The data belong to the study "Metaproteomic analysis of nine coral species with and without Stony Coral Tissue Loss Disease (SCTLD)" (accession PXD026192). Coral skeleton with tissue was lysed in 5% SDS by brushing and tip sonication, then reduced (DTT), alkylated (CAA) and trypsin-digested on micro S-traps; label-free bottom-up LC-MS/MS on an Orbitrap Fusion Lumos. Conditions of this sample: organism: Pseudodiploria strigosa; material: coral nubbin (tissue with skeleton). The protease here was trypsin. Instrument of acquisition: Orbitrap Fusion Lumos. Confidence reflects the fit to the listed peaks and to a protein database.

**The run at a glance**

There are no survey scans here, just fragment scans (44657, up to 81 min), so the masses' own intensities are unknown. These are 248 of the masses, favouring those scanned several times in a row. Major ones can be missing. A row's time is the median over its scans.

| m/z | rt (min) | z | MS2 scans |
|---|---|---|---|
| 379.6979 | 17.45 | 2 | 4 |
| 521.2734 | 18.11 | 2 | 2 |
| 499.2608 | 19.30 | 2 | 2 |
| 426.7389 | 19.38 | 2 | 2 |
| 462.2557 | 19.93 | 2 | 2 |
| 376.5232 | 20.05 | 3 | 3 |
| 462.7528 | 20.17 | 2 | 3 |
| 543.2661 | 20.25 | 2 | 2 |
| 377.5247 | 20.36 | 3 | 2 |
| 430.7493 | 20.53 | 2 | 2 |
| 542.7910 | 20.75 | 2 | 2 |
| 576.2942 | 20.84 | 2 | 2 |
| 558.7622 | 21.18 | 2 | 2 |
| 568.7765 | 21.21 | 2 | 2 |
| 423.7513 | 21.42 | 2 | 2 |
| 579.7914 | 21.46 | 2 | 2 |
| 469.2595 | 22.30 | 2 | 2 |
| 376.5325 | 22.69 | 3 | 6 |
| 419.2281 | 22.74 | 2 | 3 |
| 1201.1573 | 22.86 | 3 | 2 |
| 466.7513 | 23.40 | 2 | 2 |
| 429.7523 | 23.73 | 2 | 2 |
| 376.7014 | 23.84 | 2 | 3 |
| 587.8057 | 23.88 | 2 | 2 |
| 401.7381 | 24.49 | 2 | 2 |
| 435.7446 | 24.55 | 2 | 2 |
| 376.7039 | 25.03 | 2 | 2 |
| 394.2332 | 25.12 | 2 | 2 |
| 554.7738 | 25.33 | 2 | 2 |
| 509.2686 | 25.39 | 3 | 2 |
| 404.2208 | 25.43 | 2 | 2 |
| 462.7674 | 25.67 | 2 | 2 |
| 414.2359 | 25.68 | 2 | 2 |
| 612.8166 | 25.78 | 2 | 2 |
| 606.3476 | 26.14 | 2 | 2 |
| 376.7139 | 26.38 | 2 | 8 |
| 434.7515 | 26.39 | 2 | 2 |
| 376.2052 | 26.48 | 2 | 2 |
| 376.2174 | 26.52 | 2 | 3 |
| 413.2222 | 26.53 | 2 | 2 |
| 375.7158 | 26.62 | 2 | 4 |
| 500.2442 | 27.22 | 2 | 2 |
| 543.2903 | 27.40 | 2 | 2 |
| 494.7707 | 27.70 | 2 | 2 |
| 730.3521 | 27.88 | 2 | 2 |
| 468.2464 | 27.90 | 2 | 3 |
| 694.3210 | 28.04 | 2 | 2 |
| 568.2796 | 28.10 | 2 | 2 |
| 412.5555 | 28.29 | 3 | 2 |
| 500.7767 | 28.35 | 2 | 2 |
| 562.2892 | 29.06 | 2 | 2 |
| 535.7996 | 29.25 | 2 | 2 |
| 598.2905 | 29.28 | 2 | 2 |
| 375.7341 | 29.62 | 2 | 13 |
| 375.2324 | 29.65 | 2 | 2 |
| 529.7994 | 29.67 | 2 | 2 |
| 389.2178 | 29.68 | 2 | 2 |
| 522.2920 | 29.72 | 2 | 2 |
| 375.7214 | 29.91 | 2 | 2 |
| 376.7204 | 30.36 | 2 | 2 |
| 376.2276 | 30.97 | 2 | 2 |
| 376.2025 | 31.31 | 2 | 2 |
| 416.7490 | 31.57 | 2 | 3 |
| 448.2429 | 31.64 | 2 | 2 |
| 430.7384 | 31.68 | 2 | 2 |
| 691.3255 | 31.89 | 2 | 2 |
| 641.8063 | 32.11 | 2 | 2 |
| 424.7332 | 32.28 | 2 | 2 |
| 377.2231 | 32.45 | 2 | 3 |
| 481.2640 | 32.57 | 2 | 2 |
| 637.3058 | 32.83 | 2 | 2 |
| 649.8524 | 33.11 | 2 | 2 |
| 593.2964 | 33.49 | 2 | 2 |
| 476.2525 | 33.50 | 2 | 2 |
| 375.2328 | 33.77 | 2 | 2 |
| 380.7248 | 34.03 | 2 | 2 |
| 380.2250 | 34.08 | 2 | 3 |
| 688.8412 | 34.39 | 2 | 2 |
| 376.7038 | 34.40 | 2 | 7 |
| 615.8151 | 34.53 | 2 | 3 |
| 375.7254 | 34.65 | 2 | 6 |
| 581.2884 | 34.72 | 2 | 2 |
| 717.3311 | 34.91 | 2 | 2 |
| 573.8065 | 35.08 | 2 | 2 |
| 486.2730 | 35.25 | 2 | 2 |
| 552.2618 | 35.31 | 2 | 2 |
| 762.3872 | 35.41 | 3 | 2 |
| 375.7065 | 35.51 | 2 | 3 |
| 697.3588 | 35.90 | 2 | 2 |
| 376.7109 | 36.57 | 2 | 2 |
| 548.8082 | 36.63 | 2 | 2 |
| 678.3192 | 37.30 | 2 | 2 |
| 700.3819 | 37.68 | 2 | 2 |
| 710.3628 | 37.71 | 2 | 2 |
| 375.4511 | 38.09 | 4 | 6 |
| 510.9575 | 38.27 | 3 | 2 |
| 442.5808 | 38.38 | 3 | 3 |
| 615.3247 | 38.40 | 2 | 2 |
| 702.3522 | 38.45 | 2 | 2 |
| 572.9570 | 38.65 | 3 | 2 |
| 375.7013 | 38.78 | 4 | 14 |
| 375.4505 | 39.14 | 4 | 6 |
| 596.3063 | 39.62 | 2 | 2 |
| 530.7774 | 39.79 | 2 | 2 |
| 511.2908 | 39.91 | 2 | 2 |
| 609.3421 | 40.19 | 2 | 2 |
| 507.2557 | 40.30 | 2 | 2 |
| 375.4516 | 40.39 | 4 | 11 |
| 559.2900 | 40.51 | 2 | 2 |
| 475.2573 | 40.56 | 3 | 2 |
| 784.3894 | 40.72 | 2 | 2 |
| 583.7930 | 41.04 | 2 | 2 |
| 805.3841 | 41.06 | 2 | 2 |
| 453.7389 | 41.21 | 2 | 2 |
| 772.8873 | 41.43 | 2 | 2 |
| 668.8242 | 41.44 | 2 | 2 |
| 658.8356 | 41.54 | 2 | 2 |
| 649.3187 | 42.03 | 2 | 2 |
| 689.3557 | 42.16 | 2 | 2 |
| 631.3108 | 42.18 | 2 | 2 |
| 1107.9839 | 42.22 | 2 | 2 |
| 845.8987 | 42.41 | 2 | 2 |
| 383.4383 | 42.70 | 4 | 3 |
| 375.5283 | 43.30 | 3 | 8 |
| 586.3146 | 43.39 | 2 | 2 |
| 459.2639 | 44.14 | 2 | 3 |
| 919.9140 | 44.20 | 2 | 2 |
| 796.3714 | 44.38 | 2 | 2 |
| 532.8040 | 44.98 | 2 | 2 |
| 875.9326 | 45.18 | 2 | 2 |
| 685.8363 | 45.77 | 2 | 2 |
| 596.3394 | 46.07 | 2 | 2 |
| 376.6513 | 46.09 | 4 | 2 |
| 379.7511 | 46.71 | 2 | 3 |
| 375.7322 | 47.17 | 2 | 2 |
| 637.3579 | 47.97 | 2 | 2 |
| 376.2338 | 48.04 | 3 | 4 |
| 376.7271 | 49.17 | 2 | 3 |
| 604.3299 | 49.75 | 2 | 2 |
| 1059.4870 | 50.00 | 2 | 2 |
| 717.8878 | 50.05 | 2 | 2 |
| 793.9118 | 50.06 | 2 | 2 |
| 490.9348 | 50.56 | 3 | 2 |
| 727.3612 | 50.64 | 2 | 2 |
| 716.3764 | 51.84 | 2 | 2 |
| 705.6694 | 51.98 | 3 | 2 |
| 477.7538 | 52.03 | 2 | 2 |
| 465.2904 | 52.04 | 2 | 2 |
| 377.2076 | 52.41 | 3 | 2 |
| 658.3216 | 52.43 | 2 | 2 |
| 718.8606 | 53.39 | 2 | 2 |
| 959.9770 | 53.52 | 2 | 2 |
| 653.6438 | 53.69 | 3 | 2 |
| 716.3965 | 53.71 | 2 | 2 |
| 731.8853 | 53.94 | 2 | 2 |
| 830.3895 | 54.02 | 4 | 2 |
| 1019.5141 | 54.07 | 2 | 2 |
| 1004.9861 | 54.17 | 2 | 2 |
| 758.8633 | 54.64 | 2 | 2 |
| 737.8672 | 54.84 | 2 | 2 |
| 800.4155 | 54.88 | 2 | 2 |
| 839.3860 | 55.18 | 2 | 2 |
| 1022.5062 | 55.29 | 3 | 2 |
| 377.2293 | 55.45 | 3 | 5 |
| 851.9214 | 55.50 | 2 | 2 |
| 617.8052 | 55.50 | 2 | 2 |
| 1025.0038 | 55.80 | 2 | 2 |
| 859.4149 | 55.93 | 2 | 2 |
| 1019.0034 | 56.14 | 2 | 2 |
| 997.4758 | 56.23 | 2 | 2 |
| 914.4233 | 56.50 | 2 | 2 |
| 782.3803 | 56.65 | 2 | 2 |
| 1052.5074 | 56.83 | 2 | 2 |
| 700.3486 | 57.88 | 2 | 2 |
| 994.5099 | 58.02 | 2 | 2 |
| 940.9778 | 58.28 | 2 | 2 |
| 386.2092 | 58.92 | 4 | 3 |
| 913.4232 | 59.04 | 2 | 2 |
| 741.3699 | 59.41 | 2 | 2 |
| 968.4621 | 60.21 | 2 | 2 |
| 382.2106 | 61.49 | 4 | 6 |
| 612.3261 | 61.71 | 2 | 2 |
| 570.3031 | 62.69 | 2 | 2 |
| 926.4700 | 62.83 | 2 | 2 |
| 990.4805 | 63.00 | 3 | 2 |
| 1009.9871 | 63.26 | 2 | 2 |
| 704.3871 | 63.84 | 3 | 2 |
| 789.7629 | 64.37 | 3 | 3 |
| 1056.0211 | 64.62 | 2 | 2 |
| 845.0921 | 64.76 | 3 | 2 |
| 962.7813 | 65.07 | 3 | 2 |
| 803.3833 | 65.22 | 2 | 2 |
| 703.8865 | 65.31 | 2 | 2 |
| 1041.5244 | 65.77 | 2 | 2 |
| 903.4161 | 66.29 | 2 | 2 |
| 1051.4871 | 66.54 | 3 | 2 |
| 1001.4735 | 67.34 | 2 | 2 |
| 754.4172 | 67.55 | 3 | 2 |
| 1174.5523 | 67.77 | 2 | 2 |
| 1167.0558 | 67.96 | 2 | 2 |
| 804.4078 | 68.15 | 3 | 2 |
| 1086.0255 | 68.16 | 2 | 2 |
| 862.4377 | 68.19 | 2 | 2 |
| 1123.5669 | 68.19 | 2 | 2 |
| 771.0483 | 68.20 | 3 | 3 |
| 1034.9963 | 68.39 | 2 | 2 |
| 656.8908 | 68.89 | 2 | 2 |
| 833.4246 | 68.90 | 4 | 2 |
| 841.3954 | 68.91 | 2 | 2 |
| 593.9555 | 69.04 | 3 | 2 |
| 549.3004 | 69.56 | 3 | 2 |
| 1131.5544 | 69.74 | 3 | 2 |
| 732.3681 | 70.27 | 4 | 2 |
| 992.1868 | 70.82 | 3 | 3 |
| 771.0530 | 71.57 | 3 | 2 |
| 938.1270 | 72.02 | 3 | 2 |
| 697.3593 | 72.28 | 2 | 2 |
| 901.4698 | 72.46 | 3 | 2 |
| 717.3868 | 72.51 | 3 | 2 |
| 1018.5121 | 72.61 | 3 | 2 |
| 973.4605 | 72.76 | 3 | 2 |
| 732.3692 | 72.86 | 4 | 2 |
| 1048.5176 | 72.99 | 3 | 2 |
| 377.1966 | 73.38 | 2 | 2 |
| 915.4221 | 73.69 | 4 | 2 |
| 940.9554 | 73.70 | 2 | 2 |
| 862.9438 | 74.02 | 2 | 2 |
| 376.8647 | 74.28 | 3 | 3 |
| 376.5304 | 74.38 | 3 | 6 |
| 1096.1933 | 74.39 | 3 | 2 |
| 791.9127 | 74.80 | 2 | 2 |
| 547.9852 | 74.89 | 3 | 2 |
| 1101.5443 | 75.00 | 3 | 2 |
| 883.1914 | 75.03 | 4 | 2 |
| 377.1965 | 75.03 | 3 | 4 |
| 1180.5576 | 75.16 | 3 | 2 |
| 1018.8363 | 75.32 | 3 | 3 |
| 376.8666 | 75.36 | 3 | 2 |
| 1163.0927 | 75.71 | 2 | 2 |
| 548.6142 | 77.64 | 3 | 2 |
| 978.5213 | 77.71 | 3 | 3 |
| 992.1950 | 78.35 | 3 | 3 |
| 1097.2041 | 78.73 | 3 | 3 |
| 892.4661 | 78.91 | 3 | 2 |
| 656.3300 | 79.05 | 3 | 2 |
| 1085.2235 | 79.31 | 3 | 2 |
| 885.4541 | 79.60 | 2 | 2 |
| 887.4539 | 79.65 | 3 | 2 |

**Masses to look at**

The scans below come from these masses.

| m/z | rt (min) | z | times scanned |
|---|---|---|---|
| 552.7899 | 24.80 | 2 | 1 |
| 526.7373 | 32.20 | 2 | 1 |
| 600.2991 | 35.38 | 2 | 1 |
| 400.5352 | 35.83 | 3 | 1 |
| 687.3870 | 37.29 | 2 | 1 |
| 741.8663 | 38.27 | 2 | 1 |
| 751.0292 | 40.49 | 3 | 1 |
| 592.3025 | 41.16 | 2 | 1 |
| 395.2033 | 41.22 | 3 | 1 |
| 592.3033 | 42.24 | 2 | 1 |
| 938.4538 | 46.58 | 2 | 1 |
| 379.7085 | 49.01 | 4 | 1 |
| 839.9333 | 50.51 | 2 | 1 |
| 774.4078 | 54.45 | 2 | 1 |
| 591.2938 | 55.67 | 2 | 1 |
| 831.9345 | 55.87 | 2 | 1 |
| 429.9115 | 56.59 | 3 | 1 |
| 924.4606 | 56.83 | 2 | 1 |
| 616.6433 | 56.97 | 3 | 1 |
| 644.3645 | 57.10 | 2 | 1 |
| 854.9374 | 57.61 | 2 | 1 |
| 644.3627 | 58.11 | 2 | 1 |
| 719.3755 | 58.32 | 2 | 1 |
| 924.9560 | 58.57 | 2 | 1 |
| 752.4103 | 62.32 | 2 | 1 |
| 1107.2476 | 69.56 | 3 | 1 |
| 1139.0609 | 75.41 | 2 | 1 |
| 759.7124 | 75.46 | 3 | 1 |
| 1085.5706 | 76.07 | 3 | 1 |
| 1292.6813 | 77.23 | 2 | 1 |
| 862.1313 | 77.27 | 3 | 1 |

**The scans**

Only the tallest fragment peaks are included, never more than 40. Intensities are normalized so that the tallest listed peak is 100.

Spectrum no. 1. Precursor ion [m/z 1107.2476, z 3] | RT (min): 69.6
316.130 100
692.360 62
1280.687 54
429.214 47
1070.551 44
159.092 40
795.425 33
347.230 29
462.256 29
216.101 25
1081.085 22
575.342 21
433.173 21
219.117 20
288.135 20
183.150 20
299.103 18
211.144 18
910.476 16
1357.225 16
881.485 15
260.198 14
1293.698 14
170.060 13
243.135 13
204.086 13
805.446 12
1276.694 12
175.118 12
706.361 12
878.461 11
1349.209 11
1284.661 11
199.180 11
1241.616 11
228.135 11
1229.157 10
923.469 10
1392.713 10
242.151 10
Leading candidate: WELLQQM[Oxidation]NVGTRPINLEPIFQGYIDSLK isolated at M+1 (80%); or WELLQQM[Oxidation]N[Deamidated]VGTRPINLEPIFQGYIDSLK (5%); or something unlisted (15%)
Fragment ions (first sequence):
m/z 260.198: y2+
m/z 347.230: y3+
m/z 462.256: y4+
m/z 575.342: y5+
m/z 795.425: y7+
m/z 1070.551: y9+
m/z 1280.687: y11+
m/z 1081.085: y19++
m/z 316.130: b2+
m/z 429.214: b3+
m/z 1392.713: y12-NH3+
m/z 288.135: a2+
m/z 183.150: internal PI-CO
m/z 211.144: internal PI
m/z 228.135: internal IN
m/z 242.151: internal LQ
m/z 243.135: internal EL
m/z 706.361: internal PIFQGY
m/z 159.092: immonium W

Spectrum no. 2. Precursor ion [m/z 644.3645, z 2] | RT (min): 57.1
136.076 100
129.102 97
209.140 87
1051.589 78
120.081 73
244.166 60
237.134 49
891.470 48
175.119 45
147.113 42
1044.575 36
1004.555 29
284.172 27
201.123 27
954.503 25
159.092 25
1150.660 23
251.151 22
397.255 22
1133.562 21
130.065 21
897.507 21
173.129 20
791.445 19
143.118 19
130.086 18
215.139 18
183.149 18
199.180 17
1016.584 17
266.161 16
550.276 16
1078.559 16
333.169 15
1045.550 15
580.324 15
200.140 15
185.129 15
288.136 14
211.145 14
Leading candidate: HVNQALLDLHK (99%)
Fragment ions:
m/z 147.113: y1+
m/z 284.172: y2+
m/z 397.255: y3+
m/z 1051.589: y9+
m/z 1150.660: y10+
m/z 237.134: b2+
m/z 550.276: b5+
m/z 891.470: b8+
m/z 1004.555: b9+
m/z 129.102: y1-H2O+
m/z 130.086: y1-NH3+
m/z 266.161: y2-H2O+
m/z 333.169: b3-H2O+
m/z 209.140: a2+

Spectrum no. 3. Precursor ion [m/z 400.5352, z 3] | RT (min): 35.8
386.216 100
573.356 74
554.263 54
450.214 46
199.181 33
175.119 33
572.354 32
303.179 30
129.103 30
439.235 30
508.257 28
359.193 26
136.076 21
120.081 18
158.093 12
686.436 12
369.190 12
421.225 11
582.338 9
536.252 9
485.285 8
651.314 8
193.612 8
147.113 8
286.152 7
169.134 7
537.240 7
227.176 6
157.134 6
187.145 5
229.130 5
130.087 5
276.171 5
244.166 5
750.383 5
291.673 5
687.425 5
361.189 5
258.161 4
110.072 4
Leading candidate: KFYDPVM[Oxidation]GAR (99%)
Fragment ions:
m/z 175.119: y1+
m/z 303.179: y3+
m/z 450.214: y4+
m/z 536.252: y9++
m/z 276.171: b2+
m/z 439.235: b3+
m/z 554.263: b4+
m/z 651.314: b5+
m/z 750.383: b6+
m/z 158.093: y1-NH3+
m/z 229.130: y2-NH3+
m/z 286.152: y3-NH3+
m/z 386.216: y4-CH4SO+
m/z 485.285: y5-CH4SO+
m/z 582.338: y6-CH4SO+
m/z 258.161: b2-H2O+
m/z 421.225: b3-H2O+
m/z 537.240: b4-NH3+
m/z 120.081: immonium F
m/z 136.076: immonium Y

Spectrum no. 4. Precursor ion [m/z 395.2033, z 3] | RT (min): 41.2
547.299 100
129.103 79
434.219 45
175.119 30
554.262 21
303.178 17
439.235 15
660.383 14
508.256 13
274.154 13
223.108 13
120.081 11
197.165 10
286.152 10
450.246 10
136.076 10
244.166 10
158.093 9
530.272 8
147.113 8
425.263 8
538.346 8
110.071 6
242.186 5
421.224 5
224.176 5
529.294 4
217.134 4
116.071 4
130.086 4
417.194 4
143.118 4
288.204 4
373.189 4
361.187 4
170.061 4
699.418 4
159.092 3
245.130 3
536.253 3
Against scan 3, this peptide measures about 16.00 Da lighter. The peaks in common include that scan's b3+, b4+, y1+ and y3+. Moved by the same mass: that scan's y4+ to 434.219.
Leading candidate: KFYDPVMGAR (99%)
Fragment ions:
m/z 175.119: y1+
m/z 303.178: y3+
m/z 434.219: y4+
m/z 373.189: y7++
m/z 439.235: b3+
m/z 554.262: b4+
m/z 158.093: y1-NH3+
m/z 286.152: y3-NH3+
m/z 417.194: y4-NH3+
m/z 421.224: b3-H2O+
m/z 536.253: b4-H2O+
m/z 120.081: immonium F
m/z 136.076: immonium Y

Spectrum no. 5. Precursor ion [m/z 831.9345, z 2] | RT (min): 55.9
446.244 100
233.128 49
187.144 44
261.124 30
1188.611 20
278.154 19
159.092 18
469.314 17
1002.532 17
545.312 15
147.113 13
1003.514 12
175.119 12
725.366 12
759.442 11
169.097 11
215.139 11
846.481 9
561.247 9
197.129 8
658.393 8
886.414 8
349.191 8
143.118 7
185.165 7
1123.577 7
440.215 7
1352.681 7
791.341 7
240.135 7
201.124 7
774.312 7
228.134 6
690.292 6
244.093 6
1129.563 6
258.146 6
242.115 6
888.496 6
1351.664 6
Leading candidate: TLPYWNETIVPAMK (99%)
Fragment ions:
m/z 147.113: y1+
m/z 278.154: y2+
m/z 349.191: y3+
m/z 446.244: y4+
m/z 545.312: y5+
m/z 658.393: y6+
m/z 759.442: y7+
m/z 888.496: y8+
m/z 1002.532: y9+
m/z 1188.611: y10+
m/z 1351.664: y11+
m/z 215.139: b2+
m/z 261.124: y2-NH3+
m/z 197.129: b2-H2O+
m/z 886.414: b7-H2O+
m/z 187.144: a2+
m/z 169.097: internal PA
m/z 244.093: internal NE
m/z 561.247: internal PYWN
m/z 690.292: internal PYWNE
m/z 791.341: internal PYWNET
m/z 159.092: immonium W

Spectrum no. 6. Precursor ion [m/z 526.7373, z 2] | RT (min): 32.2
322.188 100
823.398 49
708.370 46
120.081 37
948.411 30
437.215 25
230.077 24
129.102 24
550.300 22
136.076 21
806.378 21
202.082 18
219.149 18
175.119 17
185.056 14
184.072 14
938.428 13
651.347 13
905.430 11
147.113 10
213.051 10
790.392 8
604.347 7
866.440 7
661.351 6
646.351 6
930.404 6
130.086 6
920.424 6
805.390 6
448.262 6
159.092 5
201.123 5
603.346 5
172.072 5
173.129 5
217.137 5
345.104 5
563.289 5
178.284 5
Leading candidate: NDDGTIDFR (99%)
Fragment ions:
m/z 175.119: y1+
m/z 322.188: y2+
m/z 437.215: y3+
m/z 550.300: y4+
m/z 651.347: y5+
m/z 708.370: y6+
m/z 823.398: y7+
m/z 938.428: y8+
m/z 230.077: b2+
m/z 345.104: b3+
m/z 805.390: y7-H2O+
m/z 213.051: b2-NH3+
m/z 202.082: a2+
m/z 120.081: immonium F

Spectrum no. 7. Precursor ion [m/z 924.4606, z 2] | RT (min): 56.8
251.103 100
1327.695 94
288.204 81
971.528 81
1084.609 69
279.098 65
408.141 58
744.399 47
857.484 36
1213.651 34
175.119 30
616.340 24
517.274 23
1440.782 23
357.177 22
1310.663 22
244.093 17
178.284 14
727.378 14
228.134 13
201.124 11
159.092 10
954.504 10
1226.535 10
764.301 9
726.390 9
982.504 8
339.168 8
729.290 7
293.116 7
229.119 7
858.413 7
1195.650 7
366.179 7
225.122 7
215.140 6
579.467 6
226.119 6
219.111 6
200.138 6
Leading candidate: DYEINELNIQVNDLR (99%)
Fragment ions:
m/z 175.119: y1+
m/z 288.204: y2+
m/z 517.274: y4+
m/z 616.340: y5+
m/z 744.399: y6+
m/z 857.484: y7+
m/z 971.528: y8+
m/z 1084.609: y9+
m/z 1213.651: y10+
m/z 1327.695: y11+
m/z 1440.782: y12+
m/z 279.098: b2+
m/z 408.141: b3+
m/z 726.390: y6-H2O+
m/z 727.378: y6-NH3+
m/z 954.504: y8-NH3+
m/z 1195.650: y10-H2O+
m/z 1310.663: y11-NH3+
m/z 251.103: a2+
m/z 200.138: internal IN-CO
m/z 201.124: internal DL-CO
m/z 228.134: internal IN
m/z 229.119: internal DL
m/z 244.093: internal NE
m/z 293.116: internal YE
m/z 339.168: internal EIN-H2O
m/z 357.177: internal EIN

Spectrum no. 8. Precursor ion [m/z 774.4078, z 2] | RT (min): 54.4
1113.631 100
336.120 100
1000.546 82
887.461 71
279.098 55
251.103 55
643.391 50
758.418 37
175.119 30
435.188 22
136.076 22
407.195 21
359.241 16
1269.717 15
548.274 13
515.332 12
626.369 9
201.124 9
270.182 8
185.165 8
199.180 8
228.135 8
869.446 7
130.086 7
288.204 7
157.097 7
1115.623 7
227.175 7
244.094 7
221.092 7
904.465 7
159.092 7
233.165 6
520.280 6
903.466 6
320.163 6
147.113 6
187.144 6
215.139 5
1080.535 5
Leading candidate: DYGVLLEDQGVALR (99%)
Fragment ions:
m/z 175.119: y1+
m/z 288.204: y2+
m/z 359.241: y3+
m/z 515.332: y5+
m/z 643.391: y6+
m/z 758.418: y7+
m/z 887.461: y8+
m/z 1000.546: y9+
m/z 1113.631: y10+
m/z 1269.717: y12+
m/z 279.098: b2+
m/z 336.120: b3+
m/z 435.188: b4+
m/z 548.274: b5+
m/z 626.369: y6-NH3+
m/z 869.446: y8-H2O+
m/z 251.103: a2+
m/z 407.195: a4+
m/z 520.280: a5+
m/z 157.097: internal GV
m/z 199.180: internal LL-CO
m/z 221.092: internal YG
m/z 227.175: internal LL
m/z 228.135: internal GVA
m/z 244.094: internal DQ
m/z 270.182: internal GVL
m/z 320.163: internal YGV
m/z 136.076: immonium Y

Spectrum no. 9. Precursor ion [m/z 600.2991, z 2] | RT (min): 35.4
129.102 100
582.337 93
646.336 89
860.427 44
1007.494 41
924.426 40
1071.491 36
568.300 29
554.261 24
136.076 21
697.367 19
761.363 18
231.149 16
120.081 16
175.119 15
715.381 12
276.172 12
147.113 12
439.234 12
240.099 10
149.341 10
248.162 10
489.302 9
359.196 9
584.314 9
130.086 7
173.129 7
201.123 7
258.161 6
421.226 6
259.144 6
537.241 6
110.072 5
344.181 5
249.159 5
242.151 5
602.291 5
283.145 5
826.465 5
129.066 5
The same neutral mass as scan 3, in a different charge state and at about the same time. Recurring here: scan 3's b2+, b3+, b4+ and y1+.
Leading candidate: KFYDPVM[Oxidation]GAR (99%)
Fragment ions:
m/z 175.119: y1+
m/z 646.336: y6+
m/z 761.363: y7+
m/z 924.426: y8+
m/z 1071.491: y9+
m/z 276.172: b2+
m/z 439.234: b3+
m/z 554.261: b4+
m/z 582.337: y6-CH4SO+
m/z 697.367: y7-CH4SO+
m/z 860.427: y8-CH4SO+
m/z 1007.494: y9-CH4SO+
m/z 258.161: b2-H2O+
m/z 259.144: b2-NH3+
m/z 421.226: b3-H2O+
m/z 537.241: b4-NH3+
m/z 568.300: precursor-CH4SO++
m/z 120.081: immonium F
m/z 136.076: immonium Y

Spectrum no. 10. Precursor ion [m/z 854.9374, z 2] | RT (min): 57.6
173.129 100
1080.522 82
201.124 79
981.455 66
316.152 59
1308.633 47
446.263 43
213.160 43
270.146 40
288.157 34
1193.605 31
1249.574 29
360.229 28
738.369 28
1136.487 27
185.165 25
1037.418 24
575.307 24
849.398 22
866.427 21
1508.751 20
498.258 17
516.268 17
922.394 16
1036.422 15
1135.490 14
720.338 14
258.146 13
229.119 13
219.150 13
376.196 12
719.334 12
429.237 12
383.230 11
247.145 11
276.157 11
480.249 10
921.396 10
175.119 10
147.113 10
Leading candidate: SLSLDIVDQYEGLEK (99%)
Fragment ions:
m/z 147.113: y1+
m/z 276.157: y2+
m/z 446.263: y4+
m/z 575.307: y5+
m/z 738.369: y6+
m/z 866.427: y7+
m/z 981.455: y8+
m/z 1080.522: y9+
m/z 1193.605: y10+
m/z 1308.633: y11+
m/z 1508.751: y13+
m/z 201.124: b2+
m/z 288.157: b3+
m/z 516.268: b5+
m/z 258.146: y2-H2O+
m/z 429.237: y4-NH3+
m/z 849.398: y7-NH3+
m/z 270.146: b3-H2O+
m/z 383.230: b4-H2O+
m/z 498.258: b5-H2O+
m/z 173.129: a2+
m/z 185.165: internal IV-CO
m/z 213.160: internal IV
m/z 229.119: internal LD
m/z 316.152: internal SLD

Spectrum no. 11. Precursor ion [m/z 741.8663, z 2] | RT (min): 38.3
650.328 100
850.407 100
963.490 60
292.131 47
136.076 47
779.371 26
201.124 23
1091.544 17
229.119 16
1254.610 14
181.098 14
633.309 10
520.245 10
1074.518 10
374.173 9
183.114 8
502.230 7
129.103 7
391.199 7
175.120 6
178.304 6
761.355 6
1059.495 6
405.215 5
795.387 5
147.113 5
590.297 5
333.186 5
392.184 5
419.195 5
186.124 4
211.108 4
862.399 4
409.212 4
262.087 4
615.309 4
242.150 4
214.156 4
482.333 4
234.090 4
Leading candidate: LDYQAEIEAFQR (75%); or LDYQAIEEAFQR (15%)
Fragment ions (first sequence):
m/z 175.120: y1+
m/z 650.328: y5+
m/z 963.490: y8+
m/z 1091.544: y9+
m/z 1254.610: y10+
m/z 229.119: b2+
m/z 392.184: b3+
m/z 520.245: b4+
m/z 633.309: y5-NH3+
m/z 1074.518: y9-NH3+
m/z 211.108: b2-H2O+
m/z 374.173: b3-H2O+
m/z 502.230: b4-H2O+
m/z 201.124: a2+
m/z 292.131: internal YQ
m/z 136.076: immonium Y

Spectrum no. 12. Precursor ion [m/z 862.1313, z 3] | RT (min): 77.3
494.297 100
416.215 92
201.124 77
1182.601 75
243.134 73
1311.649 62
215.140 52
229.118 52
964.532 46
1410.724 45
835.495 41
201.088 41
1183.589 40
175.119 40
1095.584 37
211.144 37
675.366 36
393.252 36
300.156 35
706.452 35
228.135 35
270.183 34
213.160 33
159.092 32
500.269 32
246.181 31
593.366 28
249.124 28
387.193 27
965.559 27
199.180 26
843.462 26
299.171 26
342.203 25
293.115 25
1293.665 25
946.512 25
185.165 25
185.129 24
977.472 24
Leading candidate: GVLEYLSVAEIVESMEELVTFVK (90%)
Fragment ions:
m/z 246.181: y2+
m/z 393.252: y3+
m/z 494.297: y4+
m/z 593.366: y5+
m/z 706.452: y6+
m/z 835.495: y7+
m/z 964.532: y8+
m/z 1095.584: y9+
m/z 1182.601: y10+
m/z 1311.649: y11+
m/z 1410.724: y12+
m/z 270.183: b3+
m/z 675.366: b6+
m/z 946.512: y8-H2O+
m/z 1293.665: y11-H2O+
m/z 843.462: b8-H2O+
m/z 185.165: internal VL-CO
m/z 201.088: internal AE
m/z 201.124: internal LS
m/z 213.160: internal VL
m/z 215.140: internal LE-CO
m/z 229.118: internal VE
m/z 243.134: internal LE
m/z 249.124: internal TF
m/z 293.115: internal EY
m/z 300.156: internal VAE
m/z 342.203: internal VLE

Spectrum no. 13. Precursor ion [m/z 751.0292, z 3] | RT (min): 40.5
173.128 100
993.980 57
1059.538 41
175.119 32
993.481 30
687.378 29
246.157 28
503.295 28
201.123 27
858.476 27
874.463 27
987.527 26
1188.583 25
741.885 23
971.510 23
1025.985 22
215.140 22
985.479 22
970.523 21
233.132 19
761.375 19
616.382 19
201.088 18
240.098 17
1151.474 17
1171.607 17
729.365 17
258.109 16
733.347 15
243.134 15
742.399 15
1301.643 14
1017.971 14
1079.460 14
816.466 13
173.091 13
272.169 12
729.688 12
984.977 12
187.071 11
Leading candidate: SLSDEERM[Oxidation]DALENQLKEAR isolated at M+1 (90%)
Fragment ions:
m/z 175.119: y1+
m/z 246.157: y2+
m/z 503.295: y4+
m/z 616.382: y5+
m/z 858.476: y7+
m/z 987.527: y8+
m/z 201.123: b2+
m/z 173.128: a2+
m/z 729.365: precursor-CH4SO+++

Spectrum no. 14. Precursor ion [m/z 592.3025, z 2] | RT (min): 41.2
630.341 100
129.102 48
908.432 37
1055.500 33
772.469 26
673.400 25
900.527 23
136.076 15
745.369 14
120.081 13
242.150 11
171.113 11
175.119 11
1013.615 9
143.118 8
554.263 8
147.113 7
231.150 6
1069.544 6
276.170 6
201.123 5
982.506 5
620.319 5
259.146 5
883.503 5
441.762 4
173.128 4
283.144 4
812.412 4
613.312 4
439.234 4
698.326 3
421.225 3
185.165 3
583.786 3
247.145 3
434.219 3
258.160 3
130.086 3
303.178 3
Same neutral mass as scan 4, in a different charge state and at about the same time. Recurring here: that scan's b3+, b4+, y1+, y3+ and y4+.
Leading candidate: KFYDPVMGAR (99%)
Fragment ions:
m/z 175.119: y1+
m/z 303.178: y3+
m/z 434.219: y4+
m/z 630.341: y6+
m/z 745.369: y7+
m/z 908.432: y8+
m/z 1055.500: y9+
m/z 276.170: b2+
m/z 439.234: b3+
m/z 554.263: b4+
m/z 613.312: y6-NH3+
m/z 258.160: b2-H2O+
m/z 259.146: b2-NH3+
m/z 421.225: b3-H2O+
m/z 583.786: precursor-NH3++
m/z 120.081: immonium F
m/z 136.076: immonium Y

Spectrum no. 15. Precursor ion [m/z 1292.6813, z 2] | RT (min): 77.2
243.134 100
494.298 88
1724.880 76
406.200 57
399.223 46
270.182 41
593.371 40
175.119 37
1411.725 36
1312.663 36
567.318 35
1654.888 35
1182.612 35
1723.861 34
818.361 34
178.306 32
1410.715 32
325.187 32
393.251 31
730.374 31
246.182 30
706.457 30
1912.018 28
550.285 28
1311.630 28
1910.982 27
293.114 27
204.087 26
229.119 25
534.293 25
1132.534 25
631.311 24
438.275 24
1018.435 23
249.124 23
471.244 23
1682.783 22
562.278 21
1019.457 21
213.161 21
The same neutral mass as scan 12, in a different charge state and at about the same time. The peaks in common include scan 12's y2+, y3+, y4+, y5+, y6+, y10+, y11+ and y12+.
Leading candidate: GVLEYLSVAEIVESMEELVTFVK (98%)
Fragment ions:
m/z 246.182: y2+
m/z 393.251: y3+
m/z 494.298: y4+
m/z 593.371: y5+
m/z 706.457: y6+
m/z 1182.612: y10+
m/z 1311.630: y11+
m/z 1410.715: y12+
m/z 1723.861: y15+
m/z 270.182: b3+
m/z 399.223: b4+
m/z 562.278: b5+
m/z 534.293: a5+
m/z 406.200: internal LEY
m/z 471.244: internal EIVE
m/z 1411.725: y12+ isotope

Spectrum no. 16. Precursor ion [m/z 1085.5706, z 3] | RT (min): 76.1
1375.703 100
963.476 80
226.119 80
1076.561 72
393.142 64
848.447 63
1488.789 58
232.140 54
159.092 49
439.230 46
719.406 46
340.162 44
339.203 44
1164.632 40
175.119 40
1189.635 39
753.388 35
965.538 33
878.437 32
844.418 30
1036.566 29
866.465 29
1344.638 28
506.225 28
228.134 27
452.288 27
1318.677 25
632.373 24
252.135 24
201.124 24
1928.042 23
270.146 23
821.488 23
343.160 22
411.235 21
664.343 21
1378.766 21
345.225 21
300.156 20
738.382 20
Leading candidate: MTQIMFESFNVPATYITIQAVLSLYASGR isolated at M+3 (50%); or MTQIMFESFQVPATYVTIQAVLSLYASGR isolated at M+3 (35%); or something unlisted (15%)
Fragment ions (first sequence):
m/z 175.119: y1+
m/z 232.140: y2+
m/z 753.388: y7+
m/z 866.465: y8+
m/z 965.538: y9+
m/z 1036.566: y10+
m/z 1164.632: y11+
m/z 1378.766: y13+
m/z 252.135: internal PAT-H2O
m/z 270.146: internal PAT

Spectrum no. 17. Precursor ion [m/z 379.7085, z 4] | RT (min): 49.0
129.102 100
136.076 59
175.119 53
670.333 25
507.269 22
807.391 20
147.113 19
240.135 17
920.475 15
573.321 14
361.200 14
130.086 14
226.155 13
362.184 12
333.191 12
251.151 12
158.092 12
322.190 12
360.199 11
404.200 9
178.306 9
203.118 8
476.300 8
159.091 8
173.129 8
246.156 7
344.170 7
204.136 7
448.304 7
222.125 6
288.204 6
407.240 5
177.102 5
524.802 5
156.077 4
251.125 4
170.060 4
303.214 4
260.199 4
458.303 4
Leading candidate: [Acetyl]-AEKPKLHYFNAR (99%)
Fragment ions:
m/z 175.119: y1+
m/z 246.156: y2+
m/z 360.199: y3+
m/z 507.269: y4+
m/z 670.333: y5+
m/z 807.391: y6+
m/z 404.200: y6++
m/z 920.475: y7+
m/z 573.321: y9++
m/z 158.092: y1-NH3+
m/z 226.155: internal KP
m/z 251.151: internal LH
m/z 476.300: internal PKLH
m/z 136.076: immonium Y

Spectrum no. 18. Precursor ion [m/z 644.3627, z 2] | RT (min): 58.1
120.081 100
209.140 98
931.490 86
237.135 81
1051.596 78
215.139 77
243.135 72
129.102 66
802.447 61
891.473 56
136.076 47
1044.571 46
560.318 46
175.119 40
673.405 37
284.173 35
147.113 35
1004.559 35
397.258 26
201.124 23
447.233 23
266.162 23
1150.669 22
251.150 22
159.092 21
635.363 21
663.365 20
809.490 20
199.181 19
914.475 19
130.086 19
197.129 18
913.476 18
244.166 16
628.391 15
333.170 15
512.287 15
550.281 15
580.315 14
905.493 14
Same precursor as scan 2. Shared peaks include that scan's b5+, b8+, b9+, y1+, y2+, y3+, y9+ and y10+.
Leading candidate: HVNQALLDLHK (99%)
Fragment ions:
m/z 147.113: y1+
m/z 284.173: y2+
m/z 397.258: y3+
m/z 512.287: y4+
m/z 809.490: y7+
m/z 1051.596: y9+
m/z 1150.669: y10+
m/z 237.135: b2+
m/z 550.281: b5+
m/z 663.365: b6+
m/z 891.473: b8+
m/z 1004.559: b9+
m/z 129.102: y1-H2O+
m/z 130.086: y1-NH3+
m/z 266.162: y2-H2O+
m/z 333.170: b3-H2O+
m/z 209.140: a2+
m/z 635.363: precursor-H2O++

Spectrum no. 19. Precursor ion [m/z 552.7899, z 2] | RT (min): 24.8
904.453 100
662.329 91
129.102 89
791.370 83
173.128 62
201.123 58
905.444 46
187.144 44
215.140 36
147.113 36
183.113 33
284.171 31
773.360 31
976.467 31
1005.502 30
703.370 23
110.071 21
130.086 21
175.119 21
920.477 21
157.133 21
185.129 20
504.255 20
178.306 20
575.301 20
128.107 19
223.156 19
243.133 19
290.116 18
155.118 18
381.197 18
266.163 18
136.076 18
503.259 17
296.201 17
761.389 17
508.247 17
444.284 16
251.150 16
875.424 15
Leading candidate: VTLESAGYHK (99%)
Fragment ions:
m/z 147.113: y1+
m/z 284.171: y2+
m/z 504.255: y4+
m/z 575.301: y5+
m/z 662.329: y6+
m/z 791.370: y7+
m/z 904.453: y8+
m/z 1005.502: y9+
m/z 503.259: y9++
m/z 201.123: b2+
m/z 129.102: y1-H2O+
m/z 130.086: y1-NH3+
m/z 266.163: y2-H2O+
m/z 773.360: y7-H2O+
m/z 183.113: b2-H2O+
m/z 296.201: b3-H2O+
m/z 173.128: a2+
m/z 187.144: internal TL-CO
m/z 215.140: internal TL
m/z 243.133: internal LE
m/z 110.071: immonium H
m/z 136.076: immonium Y

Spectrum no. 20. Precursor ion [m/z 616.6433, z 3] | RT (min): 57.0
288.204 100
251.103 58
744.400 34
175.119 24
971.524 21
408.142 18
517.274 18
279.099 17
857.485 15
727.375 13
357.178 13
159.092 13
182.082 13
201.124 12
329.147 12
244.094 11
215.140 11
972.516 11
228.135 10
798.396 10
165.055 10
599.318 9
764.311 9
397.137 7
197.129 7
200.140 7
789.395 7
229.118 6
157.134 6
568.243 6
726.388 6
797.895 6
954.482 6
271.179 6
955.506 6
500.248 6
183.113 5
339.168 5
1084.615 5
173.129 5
Same neutral mass as scan 7, in a different charge state and at about the same time. Shared peaks include scan 7's b3+, y1+, y2+, y4+, y6+, y7+, y8+ and y9+.
Leading candidate: DYEINELNIQVNDLR (99%)
Fragment ions:
m/z 175.119: y1+
m/z 288.204: y2+
m/z 517.274: y4+
m/z 744.400: y6+
m/z 857.485: y7+
m/z 971.524: y8+
m/z 1084.615: y9+
m/z 279.099: b2+
m/z 408.142: b3+
m/z 764.311: b6+
m/z 271.179: y2-NH3+
m/z 500.248: y4-NH3+
m/z 599.318: y5-NH3+
m/z 726.388: y6-H2O+
m/z 727.375: y6-NH3+
m/z 251.103: a2+
m/z 200.140: internal IN-CO
m/z 201.124: internal DL-CO
m/z 228.135: internal IN
m/z 229.118: internal DL
m/z 244.094: internal NE
m/z 329.147: internal VND
m/z 339.168: internal EIN-H2O
m/z 357.178: internal EIN

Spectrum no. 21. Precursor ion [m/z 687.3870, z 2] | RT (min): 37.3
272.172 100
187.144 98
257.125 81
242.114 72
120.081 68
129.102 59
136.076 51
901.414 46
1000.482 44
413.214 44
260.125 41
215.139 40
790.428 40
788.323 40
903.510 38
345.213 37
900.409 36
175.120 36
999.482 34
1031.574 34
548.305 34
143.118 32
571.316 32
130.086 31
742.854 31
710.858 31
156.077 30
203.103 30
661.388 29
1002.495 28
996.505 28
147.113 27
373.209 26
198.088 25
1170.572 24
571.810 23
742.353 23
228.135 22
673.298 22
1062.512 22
Leading candidate: TLQQLELQTATK (99%)
Fragment ions:
m/z 147.113: y1+
m/z 548.305: y5+
m/z 661.388: y6+
m/z 790.428: y7+
m/z 903.510: y8+
m/z 1031.574: y9+
m/z 215.139: b2+
m/z 129.102: y1-H2O+
m/z 130.086: y1-NH3+
m/z 571.316: y10-H2O++
m/z 571.810: y10-NH3++
m/z 187.144: a2+

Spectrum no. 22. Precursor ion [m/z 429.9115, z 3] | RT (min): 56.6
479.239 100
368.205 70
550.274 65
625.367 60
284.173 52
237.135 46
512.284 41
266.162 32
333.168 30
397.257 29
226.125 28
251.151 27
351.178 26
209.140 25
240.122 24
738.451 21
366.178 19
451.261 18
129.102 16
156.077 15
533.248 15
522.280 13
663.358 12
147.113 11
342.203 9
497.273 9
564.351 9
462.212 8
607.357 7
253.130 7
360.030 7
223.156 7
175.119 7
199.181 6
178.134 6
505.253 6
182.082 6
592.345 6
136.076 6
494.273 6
Same neutral mass as scan 2, in a different charge state. Shared peaks include that scan's b2+, b5+, y1+, y2+ and y3+.
Leading candidate: HVNQALLDLHK (99%)
Fragment ions:
m/z 147.113: y1+
m/z 284.173: y2+
m/z 397.257: y3+
m/z 512.284: y4+
m/z 625.367: y5+
m/z 738.451: y6+
m/z 237.135: b2+
m/z 351.178: b3+
m/z 479.239: b4+
m/z 240.122: b4++
m/z 550.274: b5+
m/z 663.358: b6+
m/z 129.102: y1-H2O+
m/z 266.162: y2-H2O+
m/z 494.273: y4-H2O+
m/z 607.357: y5-H2O+
m/z 333.168: b3-H2O+
m/z 462.212: b4-NH3+
m/z 533.248: b5-NH3+
m/z 209.140: a2+
m/z 522.280: a5+
m/z 223.156: internal LH-CO
m/z 251.151: internal LH
m/z 342.203: internal LLD
m/z 366.178: internal DLH

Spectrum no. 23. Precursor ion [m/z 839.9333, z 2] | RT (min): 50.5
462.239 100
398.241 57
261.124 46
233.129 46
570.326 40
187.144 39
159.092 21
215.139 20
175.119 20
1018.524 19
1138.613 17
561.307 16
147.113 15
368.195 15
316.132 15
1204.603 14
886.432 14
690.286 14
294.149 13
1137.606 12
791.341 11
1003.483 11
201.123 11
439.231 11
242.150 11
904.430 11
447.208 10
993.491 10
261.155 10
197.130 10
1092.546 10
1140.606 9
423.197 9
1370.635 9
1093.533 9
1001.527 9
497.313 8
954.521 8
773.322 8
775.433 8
Compared with scan 5, this peptide measures about 16.00 Da heavier. Shared peaks include that scan's b2+ and y1+. Moved by the same mass: that scan's y2+ to 294.149, y4+ to 462.239, y5+ to 561.307, y7+ to 775.433, y9+ to 1018.524.
Leading candidate: TLPYWNETIVPAM[Oxidation]K (99%)
Fragment ions:
m/z 147.113: y1+
m/z 294.149: y2+
m/z 462.239: y4+
m/z 561.307: y5+
m/z 775.433: y7+
m/z 1018.524: y9+
m/z 1204.603: y10+
m/z 215.139: b2+
m/z 398.241: y4-CH4SO+
m/z 954.521: y9-CH4SO+
m/z 1140.606: y10-CH4SO+
m/z 197.130: b2-H2O+
m/z 187.144: a2+
m/z 316.132: internal PAM[Oxidation]
m/z 690.286: internal PYWNE
m/z 791.341: internal PYWNET
m/z 159.092: immonium W

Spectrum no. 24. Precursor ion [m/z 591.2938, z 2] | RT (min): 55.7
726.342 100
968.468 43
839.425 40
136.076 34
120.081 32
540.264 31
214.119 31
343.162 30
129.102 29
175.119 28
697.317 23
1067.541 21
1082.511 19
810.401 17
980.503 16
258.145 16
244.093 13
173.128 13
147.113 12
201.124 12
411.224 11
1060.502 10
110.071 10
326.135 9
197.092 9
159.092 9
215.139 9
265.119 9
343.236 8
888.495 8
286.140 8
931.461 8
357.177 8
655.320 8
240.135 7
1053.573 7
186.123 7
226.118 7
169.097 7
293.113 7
Leading candidate: VNEIWSMFR (99%)
Fragment ions:
m/z 175.119: y1+
m/z 540.264: y4+
m/z 726.342: y5+
m/z 839.425: y6+
m/z 968.468: y7+
m/z 1082.511: y8+
m/z 214.119: b2+
m/z 343.162: b3+
m/z 197.092: b2-NH3+
m/z 326.135: b3-NH3+
m/z 186.123: a2+
m/z 244.093: internal NE
m/z 357.177: internal NEI
m/z 120.081: immonium F
m/z 159.092: immonium W

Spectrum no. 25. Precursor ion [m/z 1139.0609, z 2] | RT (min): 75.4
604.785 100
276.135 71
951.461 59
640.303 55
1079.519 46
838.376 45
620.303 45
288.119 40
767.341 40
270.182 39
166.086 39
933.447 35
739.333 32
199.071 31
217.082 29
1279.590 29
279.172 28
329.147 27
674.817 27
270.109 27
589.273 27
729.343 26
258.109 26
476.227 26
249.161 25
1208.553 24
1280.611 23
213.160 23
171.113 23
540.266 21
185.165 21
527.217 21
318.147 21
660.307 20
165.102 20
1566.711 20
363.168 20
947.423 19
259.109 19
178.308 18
Leading candidate: FQSSAVM[Oxidation]ALQEASEAYLVGLF (99%)
Fragment ions:
m/z 166.086: y1+
m/z 279.172: y2+
m/z 276.135: b2+
m/z 363.168: b3+
m/z 620.303: b6+
m/z 767.341: b7+
m/z 838.376: b8+
m/z 951.461: b9+
m/z 1079.519: b10+
m/z 1208.553: b11+
m/z 1279.590: b12+
m/z 1566.711: b15+
m/z 259.109: b2-NH3+
m/z 933.447: b9-H2O+
m/z 171.113: internal AV
m/z 185.165: internal LV-CO
m/z 199.071: internal SE-H2O
m/z 213.160: internal LV
m/z 217.082: internal SE
m/z 258.109: internal QE
m/z 270.109: internal EAS-H2O
m/z 270.182: internal LVG
m/z 288.119: internal EAS
m/z 318.147: internal AVM[Oxidation]
m/z 329.147: internal QEA

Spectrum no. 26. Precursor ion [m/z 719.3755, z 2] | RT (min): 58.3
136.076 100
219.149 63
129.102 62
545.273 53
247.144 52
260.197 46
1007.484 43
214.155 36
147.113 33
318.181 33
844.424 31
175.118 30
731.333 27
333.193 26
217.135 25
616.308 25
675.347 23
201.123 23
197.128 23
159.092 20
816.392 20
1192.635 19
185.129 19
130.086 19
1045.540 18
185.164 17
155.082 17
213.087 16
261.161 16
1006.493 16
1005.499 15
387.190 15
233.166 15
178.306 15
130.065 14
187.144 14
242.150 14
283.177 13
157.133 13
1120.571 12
Leading candidate: FVALYIDAPDWK (99%)
Fragment ions:
m/z 147.113: y1+
m/z 333.193: y2+
m/z 545.273: y4+
m/z 616.308: y5+
m/z 731.333: y6+
m/z 844.424: y7+
m/z 1007.484: y8+
m/z 1120.571: y9+
m/z 247.144: b2+
m/z 318.181: b3+
m/z 129.102: y1-H2O+
m/z 130.086: y1-NH3+
m/z 219.149: a2+
m/z 157.133: internal AL-CO
m/z 185.129: internal AL
m/z 213.087: internal PD
m/z 136.076: immonium Y
m/z 159.092: immonium W

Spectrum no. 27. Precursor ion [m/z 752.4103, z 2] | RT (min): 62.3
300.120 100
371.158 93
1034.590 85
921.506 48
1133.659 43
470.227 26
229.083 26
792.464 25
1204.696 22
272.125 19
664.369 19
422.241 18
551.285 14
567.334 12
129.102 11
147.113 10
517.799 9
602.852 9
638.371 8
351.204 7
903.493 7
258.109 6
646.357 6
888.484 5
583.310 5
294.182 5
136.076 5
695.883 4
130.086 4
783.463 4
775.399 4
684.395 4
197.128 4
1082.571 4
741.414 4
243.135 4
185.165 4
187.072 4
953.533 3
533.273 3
Leading candidate: [Acetyl]-ADAAVIEKLEAGFK (99%)
Fragment ions:
m/z 147.113: y1+
m/z 294.182: y2+
m/z 351.204: y3+
m/z 422.241: y4+
m/z 551.285: y5+
m/z 664.369: y6+
m/z 792.464: y7+
m/z 921.506: y8+
m/z 1034.590: y9+
m/z 517.799: y9++
m/z 1133.659: y10+
m/z 567.334: y10++
m/z 1204.696: y11+
m/z 602.852: y11++
m/z 638.371: y12++
m/z 695.883: y13++
m/z 229.083: b2+
m/z 300.120: b3+
m/z 371.158: b4+
m/z 470.227: b5+
m/z 583.310: b6+
m/z 953.533: b9+
m/z 1082.571: b10+
m/z 129.102: y1-H2O+
m/z 130.086: y1-NH3+
m/z 533.273: y5-H2O+
m/z 646.357: y6-H2O+
m/z 903.493: y8-H2O+
m/z 272.125: a3+
m/z 187.072: internal DA
m/z 243.135: internal IE
m/z 258.109: internal DAA

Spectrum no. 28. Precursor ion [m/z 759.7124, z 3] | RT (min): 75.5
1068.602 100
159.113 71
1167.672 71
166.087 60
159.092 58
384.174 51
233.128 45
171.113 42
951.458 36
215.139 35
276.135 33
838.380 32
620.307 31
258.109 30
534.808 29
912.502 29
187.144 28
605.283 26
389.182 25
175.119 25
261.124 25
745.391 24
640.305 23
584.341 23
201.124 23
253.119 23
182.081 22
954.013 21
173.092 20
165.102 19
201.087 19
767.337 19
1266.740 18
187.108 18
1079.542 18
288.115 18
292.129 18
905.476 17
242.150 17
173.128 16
The same neutral mass as scan 25, at another charge and at about the same time. The peaks in common include scan 25's b2+, b6+, b7+, b8+, b9+ and y1+.
Leading candidate: FQSSAVM[Oxidation]ALQEASEAYLVGLF (90%)
Fragment ions:
m/z 166.087: y1+
m/z 276.135: b2+
m/z 620.307: b6+
m/z 767.337: b7+
m/z 838.380: b8+
m/z 951.458: b9+

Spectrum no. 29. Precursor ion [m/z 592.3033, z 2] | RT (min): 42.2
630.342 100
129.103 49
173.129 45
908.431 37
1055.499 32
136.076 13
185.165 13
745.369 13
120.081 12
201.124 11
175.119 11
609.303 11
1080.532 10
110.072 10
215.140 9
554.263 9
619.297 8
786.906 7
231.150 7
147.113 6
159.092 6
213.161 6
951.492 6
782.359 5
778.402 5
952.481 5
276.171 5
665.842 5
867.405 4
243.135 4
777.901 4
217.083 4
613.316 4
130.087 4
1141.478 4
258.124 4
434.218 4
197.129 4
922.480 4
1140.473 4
Same precursor as scan 14. Recurring here: scan 14's b2+, b4+, y1+, y4+, y6+, y7+, y8+ and y9+.
Leading candidate: KFYDPVMGAR (99%)
Fragment ions:
m/z 175.119: y1+
m/z 434.218: y4+
m/z 630.342: y6+
m/z 745.369: y7+
m/z 908.431: y8+
m/z 1055.499: y9+
m/z 276.171: b2+
m/z 554.263: b4+
m/z 613.316: y6-NH3+
m/z 197.129: internal PV
m/z 120.081: immonium F
m/z 136.076: immonium Y

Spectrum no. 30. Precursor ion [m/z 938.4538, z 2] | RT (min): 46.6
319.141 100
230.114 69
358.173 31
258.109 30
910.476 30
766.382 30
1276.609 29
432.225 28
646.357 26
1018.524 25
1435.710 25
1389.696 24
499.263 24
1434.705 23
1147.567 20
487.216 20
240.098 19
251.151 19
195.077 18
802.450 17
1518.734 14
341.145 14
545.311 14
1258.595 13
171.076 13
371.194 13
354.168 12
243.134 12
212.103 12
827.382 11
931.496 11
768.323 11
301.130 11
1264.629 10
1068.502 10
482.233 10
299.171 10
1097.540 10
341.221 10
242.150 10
Leading candidate: TQQELEESEGVTIIHY (99%)
Fragment ions:
m/z 319.141: y2+
m/z 432.225: y3+
m/z 545.311: y4+
m/z 646.357: y5+
m/z 802.450: y7+
m/z 931.496: y8+
m/z 1018.524: y9+
m/z 1147.567: y10+
m/z 1276.609: y11+
m/z 1389.696: y12+
m/z 1518.734: y13+
m/z 230.114: b2+
m/z 358.173: b3+
m/z 487.216: b4+
m/z 301.130: y2-H2O+
m/z 1258.595: y11-H2O+
m/z 212.103: b2-H2O+
m/z 341.145: b3-NH3+
m/z 240.098: internal QE-H2O
m/z 243.134: internal EL
m/z 251.151: internal IH
m/z 258.109: internal QE
m/z 371.194: internal QEL

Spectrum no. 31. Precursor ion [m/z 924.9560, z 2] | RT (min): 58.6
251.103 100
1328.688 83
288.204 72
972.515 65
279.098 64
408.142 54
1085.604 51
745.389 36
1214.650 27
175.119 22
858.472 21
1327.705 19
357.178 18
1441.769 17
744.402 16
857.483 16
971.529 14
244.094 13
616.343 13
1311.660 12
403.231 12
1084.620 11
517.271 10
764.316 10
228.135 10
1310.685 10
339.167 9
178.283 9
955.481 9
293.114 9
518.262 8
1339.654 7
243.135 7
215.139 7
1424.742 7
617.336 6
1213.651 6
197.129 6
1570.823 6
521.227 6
Leading candidate: DYEINELNIQ[Deamidated]VNDLR (45%); or DYEINELNIQVN[Deamidated]DLR (30%); or DYEINELN[Deamidated]IQVNDLR (20%)
Fragment ions (first sequence):
m/z 175.119: y1+
m/z 288.204: y2+
m/z 403.231: y3+
m/z 517.271: y4+
m/z 616.343: y5+
m/z 745.389: y6+
m/z 858.472: y7+
m/z 972.515: y8+
m/z 1085.604: y9+
m/z 1214.650: y10+
m/z 1328.688: y11+
m/z 1441.769: y12+
m/z 1570.823: y13+
m/z 279.098: b2+
m/z 408.142: b3+
m/z 521.227: b4+
m/z 764.316: b6+
m/z 955.481: y8-NH3+
m/z 1310.685: y11-H2O+
m/z 1311.660: y11-NH3+
m/z 1424.742: y12-NH3+
m/z 251.103: a2+
m/z 215.139: internal EI-CO
m/z 228.135: internal IN
m/z 243.135: internal EI
m/z 244.094: internal NE
m/z 293.114: internal YE
m/z 339.167: internal EIN-H2O
m/z 357.178: internal EIN

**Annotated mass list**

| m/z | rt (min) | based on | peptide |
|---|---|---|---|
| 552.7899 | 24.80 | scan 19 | VTLESAGYHK |
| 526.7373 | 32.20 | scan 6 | NDDGTIDFR |
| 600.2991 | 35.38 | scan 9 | KFYDPVM[Oxidation]GAR |
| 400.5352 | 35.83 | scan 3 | KFYDPVM[Oxidation]GAR |
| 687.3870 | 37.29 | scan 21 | TLQQLELQTATK |
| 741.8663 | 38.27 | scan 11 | LDYQAEIEAFQR (uncertain) |
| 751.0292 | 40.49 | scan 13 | SLSDEERM[Oxidation]DALENQLKEAR isolated at M+1 |
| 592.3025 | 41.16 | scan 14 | KFYDPVMGAR |
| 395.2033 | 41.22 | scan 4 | KFYDPVMGAR |
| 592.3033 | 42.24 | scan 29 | KFYDPVMGAR |
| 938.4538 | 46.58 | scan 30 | TQQELEESEGVTIIHY |
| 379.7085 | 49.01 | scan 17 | [Acetyl]-AEKPKLHYFNAR |
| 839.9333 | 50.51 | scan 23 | TLPYWNETIVPAM[Oxidation]K |
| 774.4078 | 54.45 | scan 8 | DYGVLLEDQGVALR |
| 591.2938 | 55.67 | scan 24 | VNEIWSMFR |
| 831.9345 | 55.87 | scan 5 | TLPYWNETIVPAMK |
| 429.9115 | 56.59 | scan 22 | HVNQALLDLHK |
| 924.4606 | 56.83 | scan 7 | DYEINELNIQVNDLR |
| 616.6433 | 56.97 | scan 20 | DYEINELNIQVNDLR |
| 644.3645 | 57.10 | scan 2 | HVNQALLDLHK |
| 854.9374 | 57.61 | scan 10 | SLSLDIVDQYEGLEK |
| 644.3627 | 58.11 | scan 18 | HVNQALLDLHK |
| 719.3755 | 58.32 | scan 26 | FVALYIDAPDWK |
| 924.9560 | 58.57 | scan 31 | DYEINELNIQ[Deamidated]VNDLR (site uncertain) |
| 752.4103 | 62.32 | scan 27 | [Acetyl]-ADAAVIEKLEAGFK |
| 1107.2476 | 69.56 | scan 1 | WELLQQM[Oxidation]NVGTRPINLEPIFQGYIDSLK isolated at M+1 (uncertain) |
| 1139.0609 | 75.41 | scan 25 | FQSSAVM[Oxidation]ALQEASEAYLVGLF |
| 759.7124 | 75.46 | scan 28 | FQSSAVM[Oxidation]ALQEASEAYLVGLF |
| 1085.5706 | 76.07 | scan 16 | MTQIMFESFNVPATYITIQAVLSLYASGR isolated at M+3 (only a guess) |
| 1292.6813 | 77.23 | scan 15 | GVLEYLSVAEIVESMEELVTFVK |
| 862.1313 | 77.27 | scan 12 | GVLEYLSVAEIVESMEELVTFVK |